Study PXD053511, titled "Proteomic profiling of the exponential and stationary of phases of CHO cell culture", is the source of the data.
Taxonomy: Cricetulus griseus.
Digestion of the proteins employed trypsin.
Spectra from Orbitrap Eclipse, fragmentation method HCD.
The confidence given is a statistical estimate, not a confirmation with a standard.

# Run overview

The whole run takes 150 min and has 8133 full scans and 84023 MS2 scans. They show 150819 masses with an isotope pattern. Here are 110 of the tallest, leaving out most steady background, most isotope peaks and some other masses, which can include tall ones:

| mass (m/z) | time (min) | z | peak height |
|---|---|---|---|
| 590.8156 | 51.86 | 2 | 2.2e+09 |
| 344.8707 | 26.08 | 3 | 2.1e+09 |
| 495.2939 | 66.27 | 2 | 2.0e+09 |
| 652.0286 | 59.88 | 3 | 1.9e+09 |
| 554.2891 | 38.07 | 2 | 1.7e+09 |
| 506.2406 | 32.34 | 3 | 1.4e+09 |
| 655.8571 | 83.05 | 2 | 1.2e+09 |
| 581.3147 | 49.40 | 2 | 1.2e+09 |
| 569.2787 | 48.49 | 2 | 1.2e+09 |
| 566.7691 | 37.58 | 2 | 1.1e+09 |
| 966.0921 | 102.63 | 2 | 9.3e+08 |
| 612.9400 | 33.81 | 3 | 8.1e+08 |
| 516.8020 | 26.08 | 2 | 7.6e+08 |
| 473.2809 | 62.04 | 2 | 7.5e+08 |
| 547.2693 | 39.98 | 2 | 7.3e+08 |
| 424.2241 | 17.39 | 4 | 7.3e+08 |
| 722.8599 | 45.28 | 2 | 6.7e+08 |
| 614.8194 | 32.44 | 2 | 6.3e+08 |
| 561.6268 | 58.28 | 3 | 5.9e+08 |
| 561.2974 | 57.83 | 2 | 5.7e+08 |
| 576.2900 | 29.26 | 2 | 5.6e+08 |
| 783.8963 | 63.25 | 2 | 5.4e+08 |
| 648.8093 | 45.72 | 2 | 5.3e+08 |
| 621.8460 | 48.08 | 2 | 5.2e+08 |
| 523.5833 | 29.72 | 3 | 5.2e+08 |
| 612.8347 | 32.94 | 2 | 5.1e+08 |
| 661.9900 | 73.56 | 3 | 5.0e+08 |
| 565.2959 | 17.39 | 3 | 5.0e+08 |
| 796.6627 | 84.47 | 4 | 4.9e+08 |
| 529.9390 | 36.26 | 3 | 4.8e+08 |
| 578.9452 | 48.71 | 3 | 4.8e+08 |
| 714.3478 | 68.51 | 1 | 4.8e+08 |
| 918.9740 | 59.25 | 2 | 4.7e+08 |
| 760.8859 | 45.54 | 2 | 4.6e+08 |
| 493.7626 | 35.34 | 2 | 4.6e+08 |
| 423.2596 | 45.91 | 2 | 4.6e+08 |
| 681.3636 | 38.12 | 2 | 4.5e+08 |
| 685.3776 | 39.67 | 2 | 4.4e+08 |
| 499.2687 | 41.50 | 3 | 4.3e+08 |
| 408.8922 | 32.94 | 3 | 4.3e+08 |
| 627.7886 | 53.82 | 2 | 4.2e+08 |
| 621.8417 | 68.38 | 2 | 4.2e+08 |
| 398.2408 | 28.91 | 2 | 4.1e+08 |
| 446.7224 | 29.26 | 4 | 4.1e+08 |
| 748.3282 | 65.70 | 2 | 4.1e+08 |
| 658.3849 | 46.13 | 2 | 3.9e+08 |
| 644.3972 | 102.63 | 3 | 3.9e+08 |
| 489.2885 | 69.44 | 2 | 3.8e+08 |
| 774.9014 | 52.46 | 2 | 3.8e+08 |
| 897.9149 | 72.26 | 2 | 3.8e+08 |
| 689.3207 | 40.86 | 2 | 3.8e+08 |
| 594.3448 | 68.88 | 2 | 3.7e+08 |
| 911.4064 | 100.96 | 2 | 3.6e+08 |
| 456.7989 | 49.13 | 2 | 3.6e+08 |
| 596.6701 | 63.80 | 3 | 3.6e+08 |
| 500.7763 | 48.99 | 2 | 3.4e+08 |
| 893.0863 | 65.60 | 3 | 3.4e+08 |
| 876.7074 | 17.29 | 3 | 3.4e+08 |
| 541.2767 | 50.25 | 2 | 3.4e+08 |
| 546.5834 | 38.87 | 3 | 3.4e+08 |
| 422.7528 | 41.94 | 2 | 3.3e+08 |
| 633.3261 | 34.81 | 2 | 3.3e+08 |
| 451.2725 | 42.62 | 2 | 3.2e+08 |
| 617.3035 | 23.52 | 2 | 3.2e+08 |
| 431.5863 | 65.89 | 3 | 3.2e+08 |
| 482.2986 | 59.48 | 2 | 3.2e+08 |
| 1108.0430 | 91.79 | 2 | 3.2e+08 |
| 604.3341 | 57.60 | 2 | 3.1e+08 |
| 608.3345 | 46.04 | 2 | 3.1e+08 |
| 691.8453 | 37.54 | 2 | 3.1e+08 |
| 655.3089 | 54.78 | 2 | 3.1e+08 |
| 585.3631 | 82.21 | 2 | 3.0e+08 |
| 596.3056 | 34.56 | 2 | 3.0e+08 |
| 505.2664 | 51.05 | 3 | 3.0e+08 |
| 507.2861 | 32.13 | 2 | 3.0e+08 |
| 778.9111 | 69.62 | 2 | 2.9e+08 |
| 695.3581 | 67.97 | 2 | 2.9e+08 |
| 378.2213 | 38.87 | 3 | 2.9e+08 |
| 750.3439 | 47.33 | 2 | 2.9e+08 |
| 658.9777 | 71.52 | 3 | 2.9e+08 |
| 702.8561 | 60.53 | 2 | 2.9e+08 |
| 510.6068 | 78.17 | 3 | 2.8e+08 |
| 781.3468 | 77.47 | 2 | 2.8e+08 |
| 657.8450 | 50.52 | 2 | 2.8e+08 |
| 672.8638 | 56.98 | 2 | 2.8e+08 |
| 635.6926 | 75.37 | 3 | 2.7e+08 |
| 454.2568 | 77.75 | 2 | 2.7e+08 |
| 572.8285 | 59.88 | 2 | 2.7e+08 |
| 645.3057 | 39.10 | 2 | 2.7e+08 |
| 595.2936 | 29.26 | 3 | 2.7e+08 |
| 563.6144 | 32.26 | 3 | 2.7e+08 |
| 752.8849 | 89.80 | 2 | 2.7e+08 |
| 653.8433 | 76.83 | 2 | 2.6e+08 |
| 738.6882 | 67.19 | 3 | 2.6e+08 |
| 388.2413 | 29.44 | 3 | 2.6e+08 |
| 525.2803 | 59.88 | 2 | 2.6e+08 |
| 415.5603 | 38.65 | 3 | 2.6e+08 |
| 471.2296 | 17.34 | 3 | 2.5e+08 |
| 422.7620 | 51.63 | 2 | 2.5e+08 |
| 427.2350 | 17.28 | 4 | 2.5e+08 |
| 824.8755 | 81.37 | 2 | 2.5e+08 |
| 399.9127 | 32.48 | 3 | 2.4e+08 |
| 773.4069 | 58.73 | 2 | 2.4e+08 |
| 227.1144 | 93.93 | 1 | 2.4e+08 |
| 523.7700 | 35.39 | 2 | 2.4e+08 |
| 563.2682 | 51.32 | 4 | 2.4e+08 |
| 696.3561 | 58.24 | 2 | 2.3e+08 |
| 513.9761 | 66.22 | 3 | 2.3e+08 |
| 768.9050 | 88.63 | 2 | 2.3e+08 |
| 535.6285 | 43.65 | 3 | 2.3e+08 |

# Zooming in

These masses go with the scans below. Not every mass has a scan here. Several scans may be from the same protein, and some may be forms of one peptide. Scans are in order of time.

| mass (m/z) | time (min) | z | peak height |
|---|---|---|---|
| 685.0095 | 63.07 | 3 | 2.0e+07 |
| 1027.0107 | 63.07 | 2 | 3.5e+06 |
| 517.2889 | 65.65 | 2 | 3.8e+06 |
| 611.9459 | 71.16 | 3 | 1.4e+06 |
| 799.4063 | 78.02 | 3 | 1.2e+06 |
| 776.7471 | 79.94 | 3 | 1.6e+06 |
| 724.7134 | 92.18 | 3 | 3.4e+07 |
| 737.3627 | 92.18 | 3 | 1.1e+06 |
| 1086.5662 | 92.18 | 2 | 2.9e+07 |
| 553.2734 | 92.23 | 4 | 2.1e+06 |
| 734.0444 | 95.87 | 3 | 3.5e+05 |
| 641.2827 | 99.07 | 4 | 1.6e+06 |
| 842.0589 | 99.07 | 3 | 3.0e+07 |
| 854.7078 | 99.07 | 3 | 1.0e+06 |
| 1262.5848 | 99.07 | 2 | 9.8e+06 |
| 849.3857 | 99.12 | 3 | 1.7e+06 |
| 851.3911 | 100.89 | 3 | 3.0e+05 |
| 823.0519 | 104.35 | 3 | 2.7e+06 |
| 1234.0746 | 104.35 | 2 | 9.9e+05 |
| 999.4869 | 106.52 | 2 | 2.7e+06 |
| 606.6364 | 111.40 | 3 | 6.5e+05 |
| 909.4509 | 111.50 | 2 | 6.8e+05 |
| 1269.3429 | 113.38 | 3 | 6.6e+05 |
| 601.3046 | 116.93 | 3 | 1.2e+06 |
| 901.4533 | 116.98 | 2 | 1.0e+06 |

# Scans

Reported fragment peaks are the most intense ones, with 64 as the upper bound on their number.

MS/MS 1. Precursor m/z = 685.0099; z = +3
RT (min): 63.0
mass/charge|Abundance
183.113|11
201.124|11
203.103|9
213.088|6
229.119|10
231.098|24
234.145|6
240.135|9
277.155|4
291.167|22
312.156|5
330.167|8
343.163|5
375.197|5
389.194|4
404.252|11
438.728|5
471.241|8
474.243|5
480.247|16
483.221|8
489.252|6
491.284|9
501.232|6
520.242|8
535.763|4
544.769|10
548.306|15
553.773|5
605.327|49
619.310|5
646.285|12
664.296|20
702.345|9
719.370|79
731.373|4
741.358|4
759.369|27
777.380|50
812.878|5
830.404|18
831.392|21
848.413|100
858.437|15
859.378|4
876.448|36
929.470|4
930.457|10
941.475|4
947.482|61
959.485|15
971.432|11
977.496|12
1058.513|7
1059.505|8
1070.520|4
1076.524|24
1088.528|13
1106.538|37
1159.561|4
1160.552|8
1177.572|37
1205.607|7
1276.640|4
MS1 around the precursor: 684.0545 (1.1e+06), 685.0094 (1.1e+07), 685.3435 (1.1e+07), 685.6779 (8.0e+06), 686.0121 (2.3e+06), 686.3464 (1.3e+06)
Matched peaks: y9 848.413, y8 719.370, y10 947.482, b7 777.380, y7 605.327, y12 1177.572, b10 1106.538, b8 876.448, b7-18 759.369, internal-TE 231.098, y11 1076.524, y3 291.167, y9-17 831.392, b6 664.296, y9-18 830.404, b9-18^2+ 480.247, b8-18 858.437, b9-18 959.485, y6 548.306, b10-18 1088.528, b6-18 646.285, b9 977.496, y4 404.252, internal-VT-18 183.113, internal-VT 201.124, b10-18^2+ 544.769, internal-EV 229.119, y10-17 930.457, b2-18 240.135, y8-17 702.345, y5 491.284, internal-TE-28 203.103, internal-VTE 330.167, y12-17 1160.552, y11-17 1059.505, b5-18 483.221, y11-18 1058.513, b11 1205.607, y2 234.145, internal-TE-18 213.088, b9^2+ 489.252, b5 501.232, b8^2+ 438.728, b10^2+ 553.773, internal-VEN 343.163, internal-VTE-18 312.156, y10^2+ 474.243, y13 1276.640, b7^2+ 389.194, y12-18 1159.561, internal-YL 277.155, y10-18 929.470
Possible identities:
#1 EKGADYLVTEVENGGSLGSK | near certain, 99%
From: Pyruvate kinase (H671_4g13041, A0A098KXC0)

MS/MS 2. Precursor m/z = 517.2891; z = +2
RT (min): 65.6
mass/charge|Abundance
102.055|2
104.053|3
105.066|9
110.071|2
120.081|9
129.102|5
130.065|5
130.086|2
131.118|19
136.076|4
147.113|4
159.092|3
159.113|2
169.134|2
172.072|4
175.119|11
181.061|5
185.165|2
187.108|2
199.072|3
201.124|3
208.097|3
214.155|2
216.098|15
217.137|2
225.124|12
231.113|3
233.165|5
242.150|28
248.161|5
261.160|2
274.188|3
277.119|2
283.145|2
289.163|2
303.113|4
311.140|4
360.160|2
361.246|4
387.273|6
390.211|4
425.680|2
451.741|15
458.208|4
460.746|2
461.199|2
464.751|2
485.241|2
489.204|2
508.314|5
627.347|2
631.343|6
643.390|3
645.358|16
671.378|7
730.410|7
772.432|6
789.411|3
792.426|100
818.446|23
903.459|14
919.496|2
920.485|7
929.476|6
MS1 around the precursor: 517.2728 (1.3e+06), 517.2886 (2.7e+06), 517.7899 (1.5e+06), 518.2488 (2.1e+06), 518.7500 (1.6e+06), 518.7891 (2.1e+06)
Matched peaks: y6 792.426, b2 242.150, y5 645.358, y7-18^2+ 451.741, y7-17 903.459, b2-17 225.124, y1 175.119, F immonium 120.081, y7 920.485, y3 387.273, y2 274.188, a2 214.155, internal-FE 277.119, y7^2+ 460.746, y5-18 627.347, E immonium 102.055
Possible identities:
#1 LQFEELVR | near certain, 99%
From: Pyruvate kinase (H671_4g13041, A0A098KXC0)

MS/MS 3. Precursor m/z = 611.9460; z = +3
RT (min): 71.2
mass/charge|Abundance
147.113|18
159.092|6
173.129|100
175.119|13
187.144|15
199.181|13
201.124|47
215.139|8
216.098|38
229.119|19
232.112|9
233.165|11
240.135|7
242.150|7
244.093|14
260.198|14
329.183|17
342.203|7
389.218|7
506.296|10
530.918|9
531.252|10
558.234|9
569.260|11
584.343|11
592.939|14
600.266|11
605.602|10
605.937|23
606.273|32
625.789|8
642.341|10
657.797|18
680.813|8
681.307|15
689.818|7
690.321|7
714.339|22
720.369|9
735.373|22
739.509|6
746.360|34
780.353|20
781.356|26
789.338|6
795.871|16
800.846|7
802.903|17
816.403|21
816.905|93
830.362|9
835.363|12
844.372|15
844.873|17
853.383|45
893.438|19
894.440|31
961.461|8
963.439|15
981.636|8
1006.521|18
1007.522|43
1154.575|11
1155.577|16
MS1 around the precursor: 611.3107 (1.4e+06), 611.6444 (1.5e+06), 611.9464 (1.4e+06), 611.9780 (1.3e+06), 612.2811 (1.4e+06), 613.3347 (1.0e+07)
Matched peaks: y16^2+ 853.383, a3 216.098, prec-17^3+ 606.273, prec-18^3+ 605.937, y14^2+ 714.339, y1 147.113, y13^2+ 657.797, y16-17^2+ 844.873, y15^2+ 795.871, y16-18^2+ 844.372, y17^3+ 592.939, b3 244.093, y16^3+ 569.260, y15^3+ isotope 531.252, y15^3+ 530.918
Possible identities:
#1 GADYLVTEVENGGSLGSK, carrying a calcium ion in place of two protons (+37.947 Da) at an undetermined site | long shot, 35%
From: Pyruvate kinase (H671_4g13041, A0A098KXC0), if the peptide is right

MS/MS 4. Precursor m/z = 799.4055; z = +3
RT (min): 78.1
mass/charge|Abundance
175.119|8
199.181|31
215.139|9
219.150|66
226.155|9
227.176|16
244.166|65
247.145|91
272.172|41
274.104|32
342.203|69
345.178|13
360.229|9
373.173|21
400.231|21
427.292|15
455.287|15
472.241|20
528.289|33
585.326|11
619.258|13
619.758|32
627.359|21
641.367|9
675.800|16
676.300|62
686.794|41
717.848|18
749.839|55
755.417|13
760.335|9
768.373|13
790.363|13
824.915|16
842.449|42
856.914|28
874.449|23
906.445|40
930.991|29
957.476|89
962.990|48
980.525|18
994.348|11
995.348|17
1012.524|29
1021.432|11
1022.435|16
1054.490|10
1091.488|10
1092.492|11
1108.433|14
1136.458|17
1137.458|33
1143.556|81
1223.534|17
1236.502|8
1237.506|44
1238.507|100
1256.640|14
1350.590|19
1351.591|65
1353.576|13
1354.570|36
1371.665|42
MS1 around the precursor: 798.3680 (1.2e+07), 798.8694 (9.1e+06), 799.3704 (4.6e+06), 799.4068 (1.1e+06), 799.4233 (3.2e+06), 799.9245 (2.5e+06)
Matched peaks: y17^2+ 962.990, y16^2+ 906.445, b3 274.104, y17-64^2+ 930.991, y18^2+ 1012.524, y15^2+ 856.914, y16-64^2+ 874.449, b4 373.173, b5 472.241, y18-64^2+ 980.525, y15-64^2+ 824.915, a4 345.178, b6 585.326, y1 175.119
Possible identities:
#1 TGDVVIVLTGWRPGSGYTNTM(+15.99)R | very likely, 90%
From: Pyruvate kinase (H671_4g13041, A0A098KXC0)

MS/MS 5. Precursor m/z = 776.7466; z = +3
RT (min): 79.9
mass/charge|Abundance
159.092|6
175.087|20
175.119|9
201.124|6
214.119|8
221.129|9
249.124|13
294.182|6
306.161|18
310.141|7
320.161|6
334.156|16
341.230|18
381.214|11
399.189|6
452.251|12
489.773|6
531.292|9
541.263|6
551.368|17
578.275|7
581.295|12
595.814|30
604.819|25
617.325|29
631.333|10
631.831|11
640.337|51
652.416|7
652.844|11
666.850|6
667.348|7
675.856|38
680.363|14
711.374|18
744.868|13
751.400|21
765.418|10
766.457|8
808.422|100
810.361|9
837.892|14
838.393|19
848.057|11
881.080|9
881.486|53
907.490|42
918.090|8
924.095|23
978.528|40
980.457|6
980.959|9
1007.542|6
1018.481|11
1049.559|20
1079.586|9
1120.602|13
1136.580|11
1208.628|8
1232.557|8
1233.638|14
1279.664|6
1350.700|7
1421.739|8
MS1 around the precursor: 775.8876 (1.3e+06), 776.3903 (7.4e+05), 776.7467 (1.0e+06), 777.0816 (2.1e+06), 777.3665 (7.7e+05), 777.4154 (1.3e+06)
Matched peaks: y8 808.422, b8 881.486, b12^2+ 640.337, y9 907.490, b13^2+ 675.856, b11-18^2+ 595.814, b11^2+ 604.819, y7 751.400, y11 1049.559, b14^2+ 711.374, b3 341.230, b5 551.368, y6 680.363, y12 1120.602, y4 452.251, y5 581.295, y3 381.214, b12-18^2+ isotope 631.831, b12-18^2+ 631.333, b10 1079.586, b10-18^2+ 531.292, b11 1208.628, internal-AAA 214.119, b7 766.457, b14 1421.739, b6 652.416, b13 1350.700, b13-17^2+ 667.348, y2 294.182, b12 1279.664, b13-18^2+ 666.850, internal-PITND 541.263, b9^2+ 489.773, internal-PTEA 399.189
Possible identities:
#1 RLAPITNDPTEAAAVGAVEASFK | near certain, 99%
From: Pyruvate kinase (H671_4g13041, A0A098KXC0)

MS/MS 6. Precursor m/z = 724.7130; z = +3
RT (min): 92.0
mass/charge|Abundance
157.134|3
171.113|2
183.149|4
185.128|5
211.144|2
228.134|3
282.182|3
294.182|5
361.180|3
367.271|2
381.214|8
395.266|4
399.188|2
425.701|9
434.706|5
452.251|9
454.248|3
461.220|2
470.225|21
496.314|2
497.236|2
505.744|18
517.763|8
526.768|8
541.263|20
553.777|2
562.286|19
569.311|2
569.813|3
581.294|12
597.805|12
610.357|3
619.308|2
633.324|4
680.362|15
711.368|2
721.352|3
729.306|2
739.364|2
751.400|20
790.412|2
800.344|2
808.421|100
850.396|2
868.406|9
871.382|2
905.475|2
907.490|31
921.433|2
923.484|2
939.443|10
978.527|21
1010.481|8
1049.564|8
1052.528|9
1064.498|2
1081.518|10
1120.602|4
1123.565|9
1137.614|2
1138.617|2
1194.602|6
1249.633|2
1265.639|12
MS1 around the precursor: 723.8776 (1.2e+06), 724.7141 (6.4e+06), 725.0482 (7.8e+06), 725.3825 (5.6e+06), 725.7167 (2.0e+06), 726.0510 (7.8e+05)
Relative to scan 5, the neutral mass is about 156.10 Da lighter. Shared peaks include that scan's y4, y5, y6, y7, y8, y9, y11 and y12. Shifted by that mass: scan 5's b3 to 185.128 (b2 here), b5 to 395.266 (b4 here), b6 to 496.314 (b5 here), b7 to 610.357 (b6 here), b10 to 923.484 (b9 here).
Matched peaks: y8 808.421, y9 907.490, internal-PTEAA 470.225, y10 978.527, internal-PITND 541.263, y7 751.400, y6 680.362, y5 581.294, b13 1265.639, y4 452.251, b11 1123.565, b10 1052.528, y11 1049.564, y3 381.214, b12 1194.602, y2 294.182, b2 185.128, y12 1120.602, b4 395.266, internal-PI-28 183.149, internal-AVG 228.134, a2 157.134, b3 282.182, b6 610.357, y9^2+ 454.248, internal-AV 171.113, b9 923.484, internal-PI 211.144, a4 367.271, y13 1249.633, y8-18 790.412, b9-18 905.475, b5 496.314, internal-PTEA 399.188
Possible identities:
#1 LAPITNDPTEAAAVGAVEASFK | near certain, 99%
From: Pyruvate kinase (H671_4g13041, A0A098KXC0)

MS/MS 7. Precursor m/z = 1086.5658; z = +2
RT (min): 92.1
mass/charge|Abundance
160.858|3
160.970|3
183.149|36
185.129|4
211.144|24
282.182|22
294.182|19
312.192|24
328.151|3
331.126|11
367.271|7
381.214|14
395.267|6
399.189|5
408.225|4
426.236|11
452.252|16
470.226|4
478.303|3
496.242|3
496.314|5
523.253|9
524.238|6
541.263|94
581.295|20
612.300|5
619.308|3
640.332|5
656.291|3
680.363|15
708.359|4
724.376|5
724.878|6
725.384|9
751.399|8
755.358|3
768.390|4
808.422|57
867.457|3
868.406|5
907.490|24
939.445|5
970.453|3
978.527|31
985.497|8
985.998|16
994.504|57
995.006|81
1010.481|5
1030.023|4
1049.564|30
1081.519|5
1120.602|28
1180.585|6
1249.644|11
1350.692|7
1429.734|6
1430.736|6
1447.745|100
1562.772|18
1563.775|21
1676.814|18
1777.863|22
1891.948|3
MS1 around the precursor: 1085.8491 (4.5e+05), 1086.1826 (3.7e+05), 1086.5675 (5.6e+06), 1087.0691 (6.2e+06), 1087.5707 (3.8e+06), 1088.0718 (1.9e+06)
Same neutral mass as scan 6, in a different charge state and at about the same time. Shared peaks include scan 6's y6, y7, y8, y9, y10, y11, y12 and y13.
Matched peaks: y15 1447.745, internal-PITND 541.263, y20^2+ isotope 995.006, y8 808.422, y20^2+ 994.504, internal-PI-28 183.149, y10 978.527, y11 1049.564, y12 1120.602, y9 907.490, internal-PIT 312.192, internal-PI 211.144, y18 1777.863, b3 282.182, y16 isotope 1563.775, y5 581.295, y2 294.182, y17 1676.814, y16 1562.772, y20-17^2+ 985.998, y4 452.252, y6 680.363, y3 381.214, y13 1249.644, internal-PITN 426.236, internal-TND 331.126, b7 725.384, y7 751.399, y20-18^2+ 985.497, y14 1350.692, a4 367.271, y15-18 isotope 1430.736, b4 395.267, y15-18 1429.734, y15^2+ isotope 724.878, y15^2+ 724.376, b5 496.314, internal-PTEA 399.189, b7-17 708.359, internal-PTEAA 470.226, b2 185.129, y21^2+ 1030.023, internal-PTE 328.151, b5-18 478.303
Possible identities:
#1 LAPITNDPTEAAAVGAVEASFK | near certain, 99%
From: Pyruvate kinase (H671_4g13041, A0A098KXC0)

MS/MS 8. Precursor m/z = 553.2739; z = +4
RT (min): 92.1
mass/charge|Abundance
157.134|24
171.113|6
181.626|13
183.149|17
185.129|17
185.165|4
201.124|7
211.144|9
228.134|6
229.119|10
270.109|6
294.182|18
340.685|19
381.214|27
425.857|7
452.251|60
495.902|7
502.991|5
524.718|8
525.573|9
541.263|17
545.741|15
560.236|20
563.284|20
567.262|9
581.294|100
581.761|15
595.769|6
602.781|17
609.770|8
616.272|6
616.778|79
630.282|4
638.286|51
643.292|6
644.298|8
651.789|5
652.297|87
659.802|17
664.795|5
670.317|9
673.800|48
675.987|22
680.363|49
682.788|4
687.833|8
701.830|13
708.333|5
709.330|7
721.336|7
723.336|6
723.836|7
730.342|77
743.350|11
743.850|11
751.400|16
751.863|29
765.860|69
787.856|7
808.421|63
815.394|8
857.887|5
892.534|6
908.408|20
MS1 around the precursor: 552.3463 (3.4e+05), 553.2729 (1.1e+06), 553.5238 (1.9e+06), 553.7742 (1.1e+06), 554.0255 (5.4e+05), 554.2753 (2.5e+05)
Relative to scan 6, the neutral mass is about 37.95 Da heavier. The peaks in common include scan 6's b2, y2, y3, y4, y5, y6, y7 and y8.
Matched peaks: y5 581.294, y8 808.421, y4 452.251, y6 680.363, y3 381.214, a2 157.134, y18^2+ 908.408, y5-18 563.284, y6^2+ 340.685, y2 294.182, b2 185.129, internal-PITND 541.263, y7 751.400, y15^2+ isotope 743.850, y15^2+ 743.350, y13^2+ 644.298, internal-AVG 228.134, y17^2+ 857.887
Possible identities:
#1 LAPITNDPTEAAAVGAVEASFK and a calcium ion in place of two protons (+37.947 Da), position not fixed by the fragments | very likely, 90%
From: Pyruvate kinase (H671_4g13041, A0A098KXC0)

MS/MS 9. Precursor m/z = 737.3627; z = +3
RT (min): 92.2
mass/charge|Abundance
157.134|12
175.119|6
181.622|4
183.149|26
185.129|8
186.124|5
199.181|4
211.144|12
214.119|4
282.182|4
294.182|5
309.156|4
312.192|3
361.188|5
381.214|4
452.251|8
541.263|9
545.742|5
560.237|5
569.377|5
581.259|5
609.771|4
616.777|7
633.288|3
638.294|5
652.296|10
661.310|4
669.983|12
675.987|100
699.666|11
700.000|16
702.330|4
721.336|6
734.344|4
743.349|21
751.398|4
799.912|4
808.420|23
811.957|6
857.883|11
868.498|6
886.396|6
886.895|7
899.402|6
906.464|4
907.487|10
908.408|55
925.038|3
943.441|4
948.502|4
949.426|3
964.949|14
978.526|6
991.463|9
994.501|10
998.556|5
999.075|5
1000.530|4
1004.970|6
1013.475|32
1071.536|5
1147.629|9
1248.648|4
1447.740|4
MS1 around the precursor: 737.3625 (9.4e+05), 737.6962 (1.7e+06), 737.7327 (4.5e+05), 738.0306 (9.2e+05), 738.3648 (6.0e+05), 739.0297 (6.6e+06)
The same neutral mass as scan 8, in a different charge state and at about the same time. Shared peaks include scan 8's y2, y3, y4, y7, y8, y15^2+, y17^2+ and y18^2+.
Matched peaks: y20^3+ 675.987, y18^2+ 908.408, y20^2+ 1013.475, y8 808.420, y15^2+ 743.349, y21^3+ isotope 700.000, y19^2+ 964.949, a2 157.134, y17^2+ 857.883, y21^3+ 699.666, y9 907.487, internal-PITND 541.263, b2 185.129, y4 452.251, y18-18^2+ 899.402, y10 978.526, y20-17^2+ 1004.970, y2 294.182, y7 751.398, y3 381.214, internal-AAA 214.119, y15-18^2+ 734.344, b3 282.182, b9-17 906.464, internal-PIT 312.192
Possible identities:
#1 LAPITNDPTEAAAVGAVEASFK plus a calcium ion in place of two protons (+37.947 Da), site not determined | very likely, 90%
From: Pyruvate kinase (H671_4g13041, A0A098KXC0)

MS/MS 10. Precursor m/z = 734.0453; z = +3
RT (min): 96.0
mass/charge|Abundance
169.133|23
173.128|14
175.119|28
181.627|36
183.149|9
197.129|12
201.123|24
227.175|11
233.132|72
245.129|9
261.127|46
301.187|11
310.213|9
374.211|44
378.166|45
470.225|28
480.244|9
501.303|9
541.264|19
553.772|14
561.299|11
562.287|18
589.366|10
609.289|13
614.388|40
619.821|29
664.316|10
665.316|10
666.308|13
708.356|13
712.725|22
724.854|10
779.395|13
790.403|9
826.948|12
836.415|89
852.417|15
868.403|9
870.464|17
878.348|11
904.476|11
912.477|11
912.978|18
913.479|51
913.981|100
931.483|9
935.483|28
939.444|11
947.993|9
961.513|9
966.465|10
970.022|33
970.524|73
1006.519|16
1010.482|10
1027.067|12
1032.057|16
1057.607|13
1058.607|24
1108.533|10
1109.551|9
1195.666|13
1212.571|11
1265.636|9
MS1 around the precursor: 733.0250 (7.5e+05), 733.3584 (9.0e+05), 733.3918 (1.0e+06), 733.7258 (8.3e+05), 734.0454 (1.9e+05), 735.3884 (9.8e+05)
Matched peaks: y8 836.415, y9 935.483, y10 1006.519, y7 779.395, y6 708.356, y5 609.289, y4 480.244, b13 1265.636
Possible identities:
#1 LAPITNDPTEAAAVGAVEAS(+27.99)FK | long shot, 35%
From: Pyruvate kinase (H671_4g13041, A0A098KXC0), if the peptide is right

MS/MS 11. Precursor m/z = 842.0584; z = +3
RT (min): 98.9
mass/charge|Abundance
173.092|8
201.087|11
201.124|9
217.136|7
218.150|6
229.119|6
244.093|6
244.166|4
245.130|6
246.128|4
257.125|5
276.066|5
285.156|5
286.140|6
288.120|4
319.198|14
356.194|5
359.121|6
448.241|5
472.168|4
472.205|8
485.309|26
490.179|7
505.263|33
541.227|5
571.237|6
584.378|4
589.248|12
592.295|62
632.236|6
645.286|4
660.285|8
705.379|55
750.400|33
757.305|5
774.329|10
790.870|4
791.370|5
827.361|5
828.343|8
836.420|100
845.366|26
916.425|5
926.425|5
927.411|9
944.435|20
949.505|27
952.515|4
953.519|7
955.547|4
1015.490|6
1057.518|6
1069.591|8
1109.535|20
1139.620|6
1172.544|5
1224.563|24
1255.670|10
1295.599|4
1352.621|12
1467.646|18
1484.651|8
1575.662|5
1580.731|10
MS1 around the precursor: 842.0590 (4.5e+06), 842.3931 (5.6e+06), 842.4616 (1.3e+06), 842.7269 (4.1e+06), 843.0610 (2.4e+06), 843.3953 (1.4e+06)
Matched peaks: y8 836.420, y6 592.295, y7 705.379, y5 505.263, y9 949.505, b9 845.366, y11 1224.563, b10 944.435, y10 1109.535, y14 1467.646, y3 319.198, b6 589.248, y13 1352.621, b2 201.087, y15 1580.731, b8 774.329, b10-17 927.411, y2-17 201.124, b7 660.285, a2 173.092, b9-17 828.343, b5 490.179, internal-IM-28 217.136, b11 1057.518, internal-IM 245.130, internal-DGAD 359.121, internal-LD 229.119, internal-DVA 286.140, internal-DGA 244.093, y2 218.150, b6-18 571.237, internal-DC(+57.02) 276.066, y4 448.241, b10-18 926.425, b12 1172.544, internal-VANA 356.194, b8-17 757.305, internal-ANA 257.125, y15^2+ isotope 791.370, b9-18 827.361, b16 1575.662, internal-VAN 285.156, b3 288.120, y15^2+ 790.870, y12 1295.599, b5-18 472.168
Possible identities:
#1 AESSDVANAVLDGADC(+57.02)IMLSGETAK | near certain, 99%
From: Pyruvate kinase (H671_4g13041, A0A098KXC0)
Probable second peptide in the scan: ALPFWNEEIVPQIK/2 at m/z 842.46, with y4 485.309, y5 584.378, y8 955.547, y9 1069.591, y10 1255.670

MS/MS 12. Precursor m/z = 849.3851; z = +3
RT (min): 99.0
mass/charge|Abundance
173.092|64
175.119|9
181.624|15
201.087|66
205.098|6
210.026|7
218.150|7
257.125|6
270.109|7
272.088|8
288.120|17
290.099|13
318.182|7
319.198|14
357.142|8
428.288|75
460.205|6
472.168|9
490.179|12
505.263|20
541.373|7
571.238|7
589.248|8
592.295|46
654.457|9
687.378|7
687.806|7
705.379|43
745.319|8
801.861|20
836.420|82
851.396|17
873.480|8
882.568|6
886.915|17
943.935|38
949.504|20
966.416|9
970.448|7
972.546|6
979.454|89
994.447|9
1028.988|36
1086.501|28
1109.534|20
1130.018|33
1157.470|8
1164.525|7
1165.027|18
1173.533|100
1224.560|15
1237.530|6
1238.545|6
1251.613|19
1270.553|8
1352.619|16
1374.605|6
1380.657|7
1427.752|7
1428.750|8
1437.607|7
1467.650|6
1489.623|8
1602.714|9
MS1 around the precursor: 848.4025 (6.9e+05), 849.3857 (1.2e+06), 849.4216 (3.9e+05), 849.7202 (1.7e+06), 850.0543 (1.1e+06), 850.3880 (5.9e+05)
Compared with scan 11, this peptide measures about 21.98 Da heavier. Recurring here: scan 11's y5, y6, y7, y8, y9, y10, y11 and y13. Shifted by that mass, divided by the ion's charge: that scan's y14 to 1489.623, y15 to 1602.714, y15^2+ to 801.861.
Matched peaks: y23^2+ 1173.533, y19^2+ 979.454, y8 836.420, b2 201.087, a2 173.092, y6 592.295, y7 705.379, y18^2+ 943.935, y20^2+ 1028.988, y22^2+ 1130.018, y21^2+ 1086.501, y9 949.504, y15^2+ 801.861, y5 505.263, y10 1109.534, y23-17^2+ 1165.027, y17^2+ 886.915, y16^2+ 851.396, b3 288.120, y13 1352.619, y11 1224.560, y3 319.198, internal-SSD 290.099, b5 490.179, b5-18 472.168, y15 1602.714, b6 589.248, b4-18 357.142, y14^2+ 745.319, internal-SSD-18 272.088, y14 1489.623, y2 218.150, b15 1437.607, b3-18 270.109, b6-18 571.238, y23-18^2+ 1164.525, y19-18^2+ 970.448, internal-ANA 257.125
Possible identities:
#1 AESSDVANAVLDGADC(+57.02)IMLSGETAK and a sodium ion in place of a proton (+21.982 Da), position not fixed by the fragments | very likely, 90%
From: Pyruvate kinase (H671_4g13041, A0A098KXC0)

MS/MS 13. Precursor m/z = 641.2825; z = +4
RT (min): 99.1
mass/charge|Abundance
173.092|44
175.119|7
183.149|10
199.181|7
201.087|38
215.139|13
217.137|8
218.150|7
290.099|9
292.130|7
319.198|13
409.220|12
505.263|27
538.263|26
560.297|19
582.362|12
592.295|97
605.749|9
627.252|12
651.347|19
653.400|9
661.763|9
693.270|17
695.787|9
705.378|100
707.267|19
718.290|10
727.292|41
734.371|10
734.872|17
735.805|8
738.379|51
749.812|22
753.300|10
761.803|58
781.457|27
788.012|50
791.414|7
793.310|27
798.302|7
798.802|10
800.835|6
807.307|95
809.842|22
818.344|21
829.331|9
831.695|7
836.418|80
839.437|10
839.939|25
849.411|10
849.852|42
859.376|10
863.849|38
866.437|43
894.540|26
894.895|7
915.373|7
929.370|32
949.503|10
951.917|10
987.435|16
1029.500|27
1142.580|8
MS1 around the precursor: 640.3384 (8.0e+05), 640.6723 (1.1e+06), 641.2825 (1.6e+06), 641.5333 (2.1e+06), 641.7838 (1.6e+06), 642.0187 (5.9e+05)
Against scan 11, the neutral mass is about 37.95 Da heavier. The peaks in common include that scan's b2, y2, y3, y5, y6, y7, y8 and y9. Moved by the same mass, divided by the ion's charge: scan 11's y15^2+ to 809.842.
Matched peaks: y7 705.378, y6 592.295, y8 836.418, a2 173.092, b2 201.087, y5 505.263, y15^2+ 809.842, y19^2+ 987.435, y3 319.198, y16^2+ 859.376, y18^2+ 951.917, y9 949.503, y14^2+ 753.300, internal-SSD 290.099, y2 218.150, y17^2+ 894.895, y15-18^2+ 800.835
Possible identities:
#1 AESSDVANAVLDGADC(+57.02)IMLSGETAK with a calcium ion in place of two protons (+37.947 Da) (unlocalised) | very likely, 90%
From: Pyruvate kinase (H671_4g13041, A0A098KXC0)

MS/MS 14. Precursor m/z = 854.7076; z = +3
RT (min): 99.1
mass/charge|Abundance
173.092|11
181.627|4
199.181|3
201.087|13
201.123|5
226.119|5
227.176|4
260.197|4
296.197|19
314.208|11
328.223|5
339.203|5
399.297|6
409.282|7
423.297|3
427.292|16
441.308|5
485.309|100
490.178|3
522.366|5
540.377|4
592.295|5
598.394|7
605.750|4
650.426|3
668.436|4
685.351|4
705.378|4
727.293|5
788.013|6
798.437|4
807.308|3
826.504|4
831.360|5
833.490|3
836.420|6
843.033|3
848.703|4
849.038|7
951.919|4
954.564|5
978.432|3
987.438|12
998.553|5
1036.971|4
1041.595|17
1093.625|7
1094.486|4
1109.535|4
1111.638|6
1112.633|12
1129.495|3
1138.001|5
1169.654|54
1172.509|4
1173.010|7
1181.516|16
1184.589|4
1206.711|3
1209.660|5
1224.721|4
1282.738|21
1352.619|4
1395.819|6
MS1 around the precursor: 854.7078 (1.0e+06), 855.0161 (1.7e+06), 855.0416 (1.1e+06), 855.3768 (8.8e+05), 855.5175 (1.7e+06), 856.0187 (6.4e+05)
Matched peaks: y23^2+ 1181.516, b2 201.087, y19^2+ 987.438, a2 173.092, prec-17^3+ 849.038, y23-17^2+ 1173.010, y8 836.420, y23^3+ 788.013, y22^2+ 1138.001, y2-17 201.123, y6 592.295, y18^2+ 951.919, y21^2+ 1094.486, y23-18^2+ 1172.509, y20^2+ 1036.971, y13 1352.619, y10 1109.535, y7 705.378, prec-18^3+ 848.703, y19-18^2+ 978.432, y22-17^2+ 1129.495, b5 490.178
Possible identities:
#1 AESSDVANAVLDGADC(+57.02)IMLSGETAK plus a calcium ion in place of two protons (+37.947 Da), site not determined | toss-up, 40%
From: Pyruvate kinase (H671_4g13041, A0A098KXC0), if the peptide is right

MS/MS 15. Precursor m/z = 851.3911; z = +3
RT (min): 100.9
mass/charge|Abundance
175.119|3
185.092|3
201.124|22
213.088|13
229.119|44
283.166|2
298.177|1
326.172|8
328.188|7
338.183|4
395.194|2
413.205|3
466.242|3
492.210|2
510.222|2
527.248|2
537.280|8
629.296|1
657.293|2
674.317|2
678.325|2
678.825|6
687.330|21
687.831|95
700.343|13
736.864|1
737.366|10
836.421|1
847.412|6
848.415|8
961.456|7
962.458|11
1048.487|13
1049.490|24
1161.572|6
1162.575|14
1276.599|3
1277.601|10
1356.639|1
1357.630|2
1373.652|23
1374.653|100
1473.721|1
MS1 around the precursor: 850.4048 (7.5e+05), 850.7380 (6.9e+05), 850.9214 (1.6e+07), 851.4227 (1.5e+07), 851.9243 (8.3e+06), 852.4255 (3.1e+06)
Matched peaks: y2-17 229.119
Possible identities:
#1 AESSDVANAVLDGADC(+57.02)IMLSGETAK(+27.99) | long shot, 25%
From: Pyruvate kinase (H671_4g13041, A0A098KXC0), if the peptide is right

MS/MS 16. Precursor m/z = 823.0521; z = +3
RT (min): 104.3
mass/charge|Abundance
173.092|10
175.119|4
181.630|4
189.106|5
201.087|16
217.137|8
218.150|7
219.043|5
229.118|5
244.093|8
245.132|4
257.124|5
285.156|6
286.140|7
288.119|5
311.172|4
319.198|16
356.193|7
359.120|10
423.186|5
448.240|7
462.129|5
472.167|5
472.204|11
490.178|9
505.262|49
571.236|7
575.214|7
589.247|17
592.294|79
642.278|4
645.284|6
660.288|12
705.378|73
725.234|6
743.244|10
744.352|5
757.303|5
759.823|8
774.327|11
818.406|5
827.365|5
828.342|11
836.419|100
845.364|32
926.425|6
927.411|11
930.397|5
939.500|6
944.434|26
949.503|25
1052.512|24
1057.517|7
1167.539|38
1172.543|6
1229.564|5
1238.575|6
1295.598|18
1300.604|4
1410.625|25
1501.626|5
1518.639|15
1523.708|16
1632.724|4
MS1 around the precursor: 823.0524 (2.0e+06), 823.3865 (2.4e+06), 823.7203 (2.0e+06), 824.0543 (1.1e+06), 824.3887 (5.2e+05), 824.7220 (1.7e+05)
Compared with scan 11, this peptide measures about 57.02 Da lighter. Recurring here: that scan's y2, y3, y4, y5, y6, y7, y8 and y9. Shifted by that mass: scan 11's b16 to 1518.639, y10 to 1052.512, y11 to 1167.539, y12 to 1238.575, y13 to 1295.598.
Matched peaks: y8 836.419, y6 592.294, y7 705.378, y5 505.262, y11 1167.539, b9 845.364, b10 944.434, y14 1410.625, y9 949.503, y10 1052.512, y13 1295.598, b6 589.247, y15 1523.708, y3 319.198, b2 201.087, b16 1518.639, b7 660.288, b8 774.327, b9-17 828.342, b10-17 927.411, internal-DGAD 359.120, a2 173.092, b5 490.178, internal-IM-28 217.137, internal-DGA 244.093, b11 1057.517, y4 448.240, y2 218.150, internal-DVA 286.140, b6-18 571.236, internal-VANA 356.193, b10-18 926.425, internal-VAN 285.156, b12 1172.543, y12 1238.575, b3 288.119, internal-ANA 257.124, b13 1229.564, b5-18 472.167, internal-DC 219.043, internal-LD 229.118, y8-18 818.406, b8-17 757.303, internal-IM 245.132, b14 1300.604, b7-18 642.278
Possible identities:
#1 AESSDVANAVLDGADCIMLSGETAK | near certain, 99%
From: Pyruvate kinase (H671_4g13041, A0A098KXC0)

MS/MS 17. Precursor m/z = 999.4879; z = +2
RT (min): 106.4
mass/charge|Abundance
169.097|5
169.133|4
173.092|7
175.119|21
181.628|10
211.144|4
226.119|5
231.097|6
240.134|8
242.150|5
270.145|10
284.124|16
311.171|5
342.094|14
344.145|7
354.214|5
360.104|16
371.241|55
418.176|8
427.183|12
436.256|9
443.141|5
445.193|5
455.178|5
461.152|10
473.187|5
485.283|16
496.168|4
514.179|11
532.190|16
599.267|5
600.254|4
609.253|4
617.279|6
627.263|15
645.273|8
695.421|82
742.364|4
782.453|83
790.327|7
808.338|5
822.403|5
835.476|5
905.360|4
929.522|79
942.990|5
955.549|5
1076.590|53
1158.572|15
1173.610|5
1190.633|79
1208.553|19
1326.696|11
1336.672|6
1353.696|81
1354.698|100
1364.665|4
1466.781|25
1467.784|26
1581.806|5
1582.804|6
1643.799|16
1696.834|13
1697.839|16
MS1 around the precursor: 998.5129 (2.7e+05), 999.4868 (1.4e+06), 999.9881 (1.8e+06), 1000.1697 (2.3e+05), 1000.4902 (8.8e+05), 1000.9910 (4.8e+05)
Matched peaks: no ion series assigned
Possible identities: no confident match

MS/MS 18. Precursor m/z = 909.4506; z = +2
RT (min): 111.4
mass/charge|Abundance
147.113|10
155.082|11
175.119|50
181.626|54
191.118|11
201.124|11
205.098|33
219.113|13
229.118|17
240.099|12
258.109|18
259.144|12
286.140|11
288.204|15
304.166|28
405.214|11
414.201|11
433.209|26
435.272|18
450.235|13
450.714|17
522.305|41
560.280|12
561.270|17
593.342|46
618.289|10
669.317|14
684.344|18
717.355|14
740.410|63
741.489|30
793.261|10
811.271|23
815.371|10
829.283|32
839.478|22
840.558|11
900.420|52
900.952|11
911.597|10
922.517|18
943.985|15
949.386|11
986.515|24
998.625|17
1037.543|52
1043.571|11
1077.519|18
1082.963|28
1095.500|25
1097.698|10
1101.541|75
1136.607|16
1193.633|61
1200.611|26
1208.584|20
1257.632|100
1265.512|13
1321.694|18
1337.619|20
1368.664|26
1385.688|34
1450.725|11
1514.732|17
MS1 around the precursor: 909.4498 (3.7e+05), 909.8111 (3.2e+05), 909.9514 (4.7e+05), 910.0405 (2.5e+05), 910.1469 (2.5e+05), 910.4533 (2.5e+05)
Matched peaks: y11 1257.632, y9 1101.541, y6 740.410, y11-64 1193.633, y9-64 1037.543, y1 175.119, y5 593.342, y4 522.305, y12 1385.688, b2 205.098, b3 304.166, y10 1200.611, b4 433.209, y12-17 1368.664, y8 986.515, y7 839.478, y12-64 1321.694, y3 435.272, y12-18^2+ 684.344, internal-EQ 258.109, y8-64 922.517, internal-VE 229.118, y13 1514.732, b5 561.270, y10-64 1136.607, y2 288.204, b7 717.355, internal-FA 219.113, internal-EQ-18 240.099, internal-GVE 286.140, internal-FA-28 191.118, internal-VE-28 201.124, internal-GVEQ 414.201, a4 405.214, b6 618.289
Possible identities:
#1 FGVEQGVDM(+15.99)VFASFIR | near certain, 99%
From: Pyruvate kinase (H671_4g13041, A0A098KXC0)

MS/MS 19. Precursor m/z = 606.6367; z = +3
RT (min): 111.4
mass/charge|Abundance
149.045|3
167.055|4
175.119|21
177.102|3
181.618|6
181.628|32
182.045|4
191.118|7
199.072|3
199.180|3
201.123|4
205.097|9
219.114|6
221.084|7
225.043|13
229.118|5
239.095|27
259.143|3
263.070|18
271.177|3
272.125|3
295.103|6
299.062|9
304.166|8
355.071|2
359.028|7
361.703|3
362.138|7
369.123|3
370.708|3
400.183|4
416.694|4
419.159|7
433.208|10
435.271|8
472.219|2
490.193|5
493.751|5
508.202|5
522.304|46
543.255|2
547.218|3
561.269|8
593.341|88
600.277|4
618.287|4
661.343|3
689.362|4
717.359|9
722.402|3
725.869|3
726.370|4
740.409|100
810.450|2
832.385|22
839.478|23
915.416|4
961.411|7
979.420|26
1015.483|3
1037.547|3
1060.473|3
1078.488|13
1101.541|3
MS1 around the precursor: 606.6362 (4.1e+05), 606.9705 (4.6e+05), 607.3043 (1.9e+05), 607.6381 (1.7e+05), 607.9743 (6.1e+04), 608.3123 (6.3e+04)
The same neutral mass as scan 18, at another charge and at about the same time. The peaks in common include scan 18's b7, y1, y3, y4, y5, y6, y7 and y9.
Matched peaks: y6 740.409, y5 593.341, y4 522.304, b9 979.420, y7 839.478, b8 832.385, y1 175.119, internal-DM(+15.99) 263.070, b10 1078.488, b4 433.208, b7 717.359, b2 205.097, y3 435.271, b5 561.269, b3 304.166, internal-GVDM(+15.99) 419.159, internal-VDM(+15.99) 362.138, b9-18 961.411, internal-FA-28 191.118, internal-FA 219.114, internal-VE 229.118, b6 618.287, internal-VE-28 201.123, a7 689.362, b9-64 915.416, internal-QGVD 400.183, b6-18 600.277, y9 1101.541, y9-64 1037.547, y6-18 722.402, b10-18 1060.473, y6-18^2+ 361.703, y6^2+ 370.708, internal-GVD 272.125, y2-17 271.177, a2 177.102, b5-18 543.255
Possible identities:
#1 FGVEQGVDM(+15.99)VFASFIR | near certain, 99%
From: Pyruvate kinase (H671_4g13041, A0A098KXC0)

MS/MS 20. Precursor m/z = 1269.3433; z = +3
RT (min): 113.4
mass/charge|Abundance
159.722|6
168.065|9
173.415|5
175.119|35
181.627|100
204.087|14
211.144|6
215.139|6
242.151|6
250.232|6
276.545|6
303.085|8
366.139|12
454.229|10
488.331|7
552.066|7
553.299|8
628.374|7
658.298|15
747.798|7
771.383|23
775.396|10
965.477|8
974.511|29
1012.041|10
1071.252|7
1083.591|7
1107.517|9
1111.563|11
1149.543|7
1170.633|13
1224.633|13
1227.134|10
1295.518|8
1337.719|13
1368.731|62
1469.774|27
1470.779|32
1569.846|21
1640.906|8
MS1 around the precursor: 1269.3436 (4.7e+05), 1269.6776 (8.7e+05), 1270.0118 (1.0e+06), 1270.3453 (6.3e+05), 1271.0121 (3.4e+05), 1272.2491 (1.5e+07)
Matched peaks: no ion series assigned
Possible identities: no confident match

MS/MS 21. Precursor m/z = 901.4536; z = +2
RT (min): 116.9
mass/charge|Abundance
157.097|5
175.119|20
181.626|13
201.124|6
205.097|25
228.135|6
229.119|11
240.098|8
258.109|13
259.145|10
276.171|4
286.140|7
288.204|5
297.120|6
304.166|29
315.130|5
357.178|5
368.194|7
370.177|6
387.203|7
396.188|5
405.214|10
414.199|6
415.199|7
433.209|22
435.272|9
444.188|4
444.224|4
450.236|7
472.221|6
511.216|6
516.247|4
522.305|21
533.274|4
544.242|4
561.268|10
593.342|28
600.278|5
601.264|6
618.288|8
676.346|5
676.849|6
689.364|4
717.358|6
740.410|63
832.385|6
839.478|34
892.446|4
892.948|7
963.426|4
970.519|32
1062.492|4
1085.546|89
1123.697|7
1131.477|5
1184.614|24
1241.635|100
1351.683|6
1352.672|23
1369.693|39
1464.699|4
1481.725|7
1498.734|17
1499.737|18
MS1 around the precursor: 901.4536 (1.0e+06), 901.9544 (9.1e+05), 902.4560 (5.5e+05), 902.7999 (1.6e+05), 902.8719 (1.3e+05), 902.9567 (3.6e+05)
Relative to scan 18, this peptide measures about 15.99 Da lighter. The peaks in common include that scan's b7, y1, y2, y3, y4, y5, y6 and y7. Shifted by that mass: that scan's y8 to 970.519, y9 to 1085.546, y10 to 1184.614, y11 to 1241.635, y12 to 1369.693.
Matched peaks: y11 1241.635, y9 1085.546, y6 740.410, y12 1369.693, y7 839.478, y8 970.519, b3 304.166, y5 593.342, b2 205.097, y10 1184.614, y12-17 1352.672, b4 433.209, y4 522.305, y1 175.119, y13 isotope 1499.737, y13 1498.734, internal-EQ 258.109, internal-VE 229.119, a4 405.214, b5 561.268, y3 435.272, internal-EQ-18 240.098, b6 618.288, b4-18 415.199, internal-GVE 286.140, prec-18^2+ isotope 892.948, y13-17 1481.725, b7 717.358, y12-18^2+ isotope 676.849, internal-VE-28 201.124, b8 832.385, y12-18 1351.683, b6-17 601.264, internal-EQG-18 297.120, internal-GVEQ 414.199, internal-VEQ 357.178, y2 288.204, internal-GV 157.097, y12-18^2+ 676.346, b6-18 600.278, internal-EQG 315.130, a3 276.171, b9 963.426, a5 533.274, b10 1062.492, a7 689.364, b5-17 544.242, prec-18^2+ 892.446
Possible identities:
#1 FGVEQGVDMVFASFIR | near certain, 99%
From: Pyruvate kinase (H671_4g13041, A0A098KXC0)

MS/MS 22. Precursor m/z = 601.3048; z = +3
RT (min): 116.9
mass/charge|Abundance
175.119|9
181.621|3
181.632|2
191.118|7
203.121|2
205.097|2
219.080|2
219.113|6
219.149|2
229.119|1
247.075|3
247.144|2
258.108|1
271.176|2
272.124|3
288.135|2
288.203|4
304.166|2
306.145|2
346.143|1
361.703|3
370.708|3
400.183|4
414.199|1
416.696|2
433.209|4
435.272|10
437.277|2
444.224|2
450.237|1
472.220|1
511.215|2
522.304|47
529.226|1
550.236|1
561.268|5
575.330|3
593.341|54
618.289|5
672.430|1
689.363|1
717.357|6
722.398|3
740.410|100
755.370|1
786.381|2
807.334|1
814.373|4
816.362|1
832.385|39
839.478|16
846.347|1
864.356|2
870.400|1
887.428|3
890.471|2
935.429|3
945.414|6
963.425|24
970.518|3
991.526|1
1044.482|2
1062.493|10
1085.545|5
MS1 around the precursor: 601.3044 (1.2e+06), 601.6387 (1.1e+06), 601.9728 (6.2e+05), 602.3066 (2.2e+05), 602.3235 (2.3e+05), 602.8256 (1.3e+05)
The same neutral mass as scan 21, at another charge and at about the same time. The peaks in common include that scan's y2, y3, y4, y5, y6, y7, y8 and y9.
Matched peaks: y6 740.410, y5 593.341, y4 522.304, b8 832.385, b9 963.425, y7 839.478, b10 1062.493, y3 435.272, y1 175.119, internal-FA-28 191.118, b7 717.357, internal-FA 219.113, b9-18 945.414, b5 561.268, y9 1085.545, b6 618.289, b8-18 814.373, y2 288.203, b4 433.209, internal-QGVD 400.183, internal-DM 247.075, a9 935.429, y6^2+ 370.708, y8 970.518, y6-18 722.398, y6-18^2+ 361.703, y5-18 575.330, internal-GVD 272.124, internal-VF-28 219.149, internal-FAS-18 288.135, b10-18 1044.482, b3 304.166, y2-17 271.176, internal-FAS 306.145, internal-DM-28 219.080, b2 205.097, internal-VF 247.144, a7 689.363, internal-GVEQ 414.199, internal-VDM 346.143, internal-EQ 258.108, internal-VE 229.119
Possible identities:
#1 FGVEQGVDMVFASFIR | near certain, 99%
From: Pyruvate kinase (H671_4g13041, A0A098KXC0)

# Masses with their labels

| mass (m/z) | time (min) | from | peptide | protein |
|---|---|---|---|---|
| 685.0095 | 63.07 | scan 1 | EKGADYLVTEVENGGSLGSK | Pyruvate kinase (A0A098KXC0) |
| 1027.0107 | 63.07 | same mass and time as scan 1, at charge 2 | EKGADYLVTEVENGGSLGSK | Pyruvate kinase (A0A098KXC0) |
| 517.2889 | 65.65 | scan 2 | LQFEELVR | Pyruvate kinase (A0A098KXC0) |
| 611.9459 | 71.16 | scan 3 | GADYLVTEVENGGSLGSK + a calcium ion in place of two protons (+37.947 Da) (site open) (only a guess) | Pyruvate kinase (A0A098KXC0), if the peptide is right |
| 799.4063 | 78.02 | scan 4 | TGDVVIVLTGWRPGSGYTNTM(+15.99)R | Pyruvate kinase (A0A098KXC0) |
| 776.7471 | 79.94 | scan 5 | RLAPITNDPTEAAAVGAVEASFK | Pyruvate kinase (A0A098KXC0) |
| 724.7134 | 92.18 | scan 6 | LAPITNDPTEAAAVGAVEASFK | Pyruvate kinase (A0A098KXC0) |
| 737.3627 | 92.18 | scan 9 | LAPITNDPTEAAAVGAVEASFK and a calcium ion in place of two protons (+37.947 Da), position not fixed by the fragments | Pyruvate kinase (A0A098KXC0) |
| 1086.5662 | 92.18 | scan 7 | LAPITNDPTEAAAVGAVEASFK | Pyruvate kinase (A0A098KXC0) |
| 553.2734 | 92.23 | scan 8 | LAPITNDPTEAAAVGAVEASFK + a calcium ion in place of two protons (+37.947 Da) (site open) | Pyruvate kinase (A0A098KXC0) |
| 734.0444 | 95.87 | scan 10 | LAPITNDPTEAAAVGAVEAS(+27.99)FK (only a guess) | Pyruvate kinase (A0A098KXC0), if the peptide is right |
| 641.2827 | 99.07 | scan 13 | AESSDVANAVLDGADC(+57.02)IMLSGETAK plus a calcium ion in place of two protons (+37.947 Da), site not determined | Pyruvate kinase (A0A098KXC0) |
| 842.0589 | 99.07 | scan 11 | AESSDVANAVLDGADC(+57.02)IMLSGETAK | Pyruvate kinase (A0A098KXC0) |
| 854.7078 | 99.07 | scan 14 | AESSDVANAVLDGADC(+57.02)IMLSGETAK plus a calcium ion in place of two protons (+37.947 Da), site not determined (only a guess) | Pyruvate kinase (A0A098KXC0), if the peptide is right |
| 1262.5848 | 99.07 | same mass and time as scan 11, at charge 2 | AESSDVANAVLDGADC(+57.02)IMLSGETAK | Pyruvate kinase (A0A098KXC0) |
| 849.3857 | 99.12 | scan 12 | AESSDVANAVLDGADC(+57.02)IMLSGETAK with a sodium ion in place of a proton (+21.982 Da) (unlocalised) | Pyruvate kinase (A0A098KXC0) |
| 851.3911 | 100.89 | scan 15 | AESSDVANAVLDGADC(+57.02)IMLSGETAK(+27.99) (only a guess) | Pyruvate kinase (A0A098KXC0), if the peptide is right |
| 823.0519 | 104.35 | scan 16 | AESSDVANAVLDGADCIMLSGETAK | Pyruvate kinase (A0A098KXC0) |
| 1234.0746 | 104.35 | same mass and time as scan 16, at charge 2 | AESSDVANAVLDGADCIMLSGETAK | Pyruvate kinase (A0A098KXC0) |
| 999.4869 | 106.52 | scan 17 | unknown | - |
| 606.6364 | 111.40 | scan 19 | FGVEQGVDM(+15.99)VFASFIR | Pyruvate kinase (A0A098KXC0) |
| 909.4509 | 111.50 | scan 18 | FGVEQGVDM(+15.99)VFASFIR | Pyruvate kinase (A0A098KXC0) |
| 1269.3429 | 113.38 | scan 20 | unknown | - |
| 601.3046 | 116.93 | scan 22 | FGVEQGVDMVFASFIR | Pyruvate kinase (A0A098KXC0) |
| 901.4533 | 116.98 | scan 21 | FGVEQGVDMVFASFIR | Pyruvate kinase (A0A098KXC0) |

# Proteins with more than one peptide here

- Scans 1, 2, 4, 5, 6, 7, 8, 9, 11, 12, 13, 16, 18, 19, 21 and 22: 7 peptides of Pyruvate kinase (H671_4g13041, A0A098KXC0). These scans cover residues 293-312, 337-352, 476-500, 526-533, 614-636 and 719-740 of its 745 residues. Scans 3, 10, 14 and 15 may belong here too.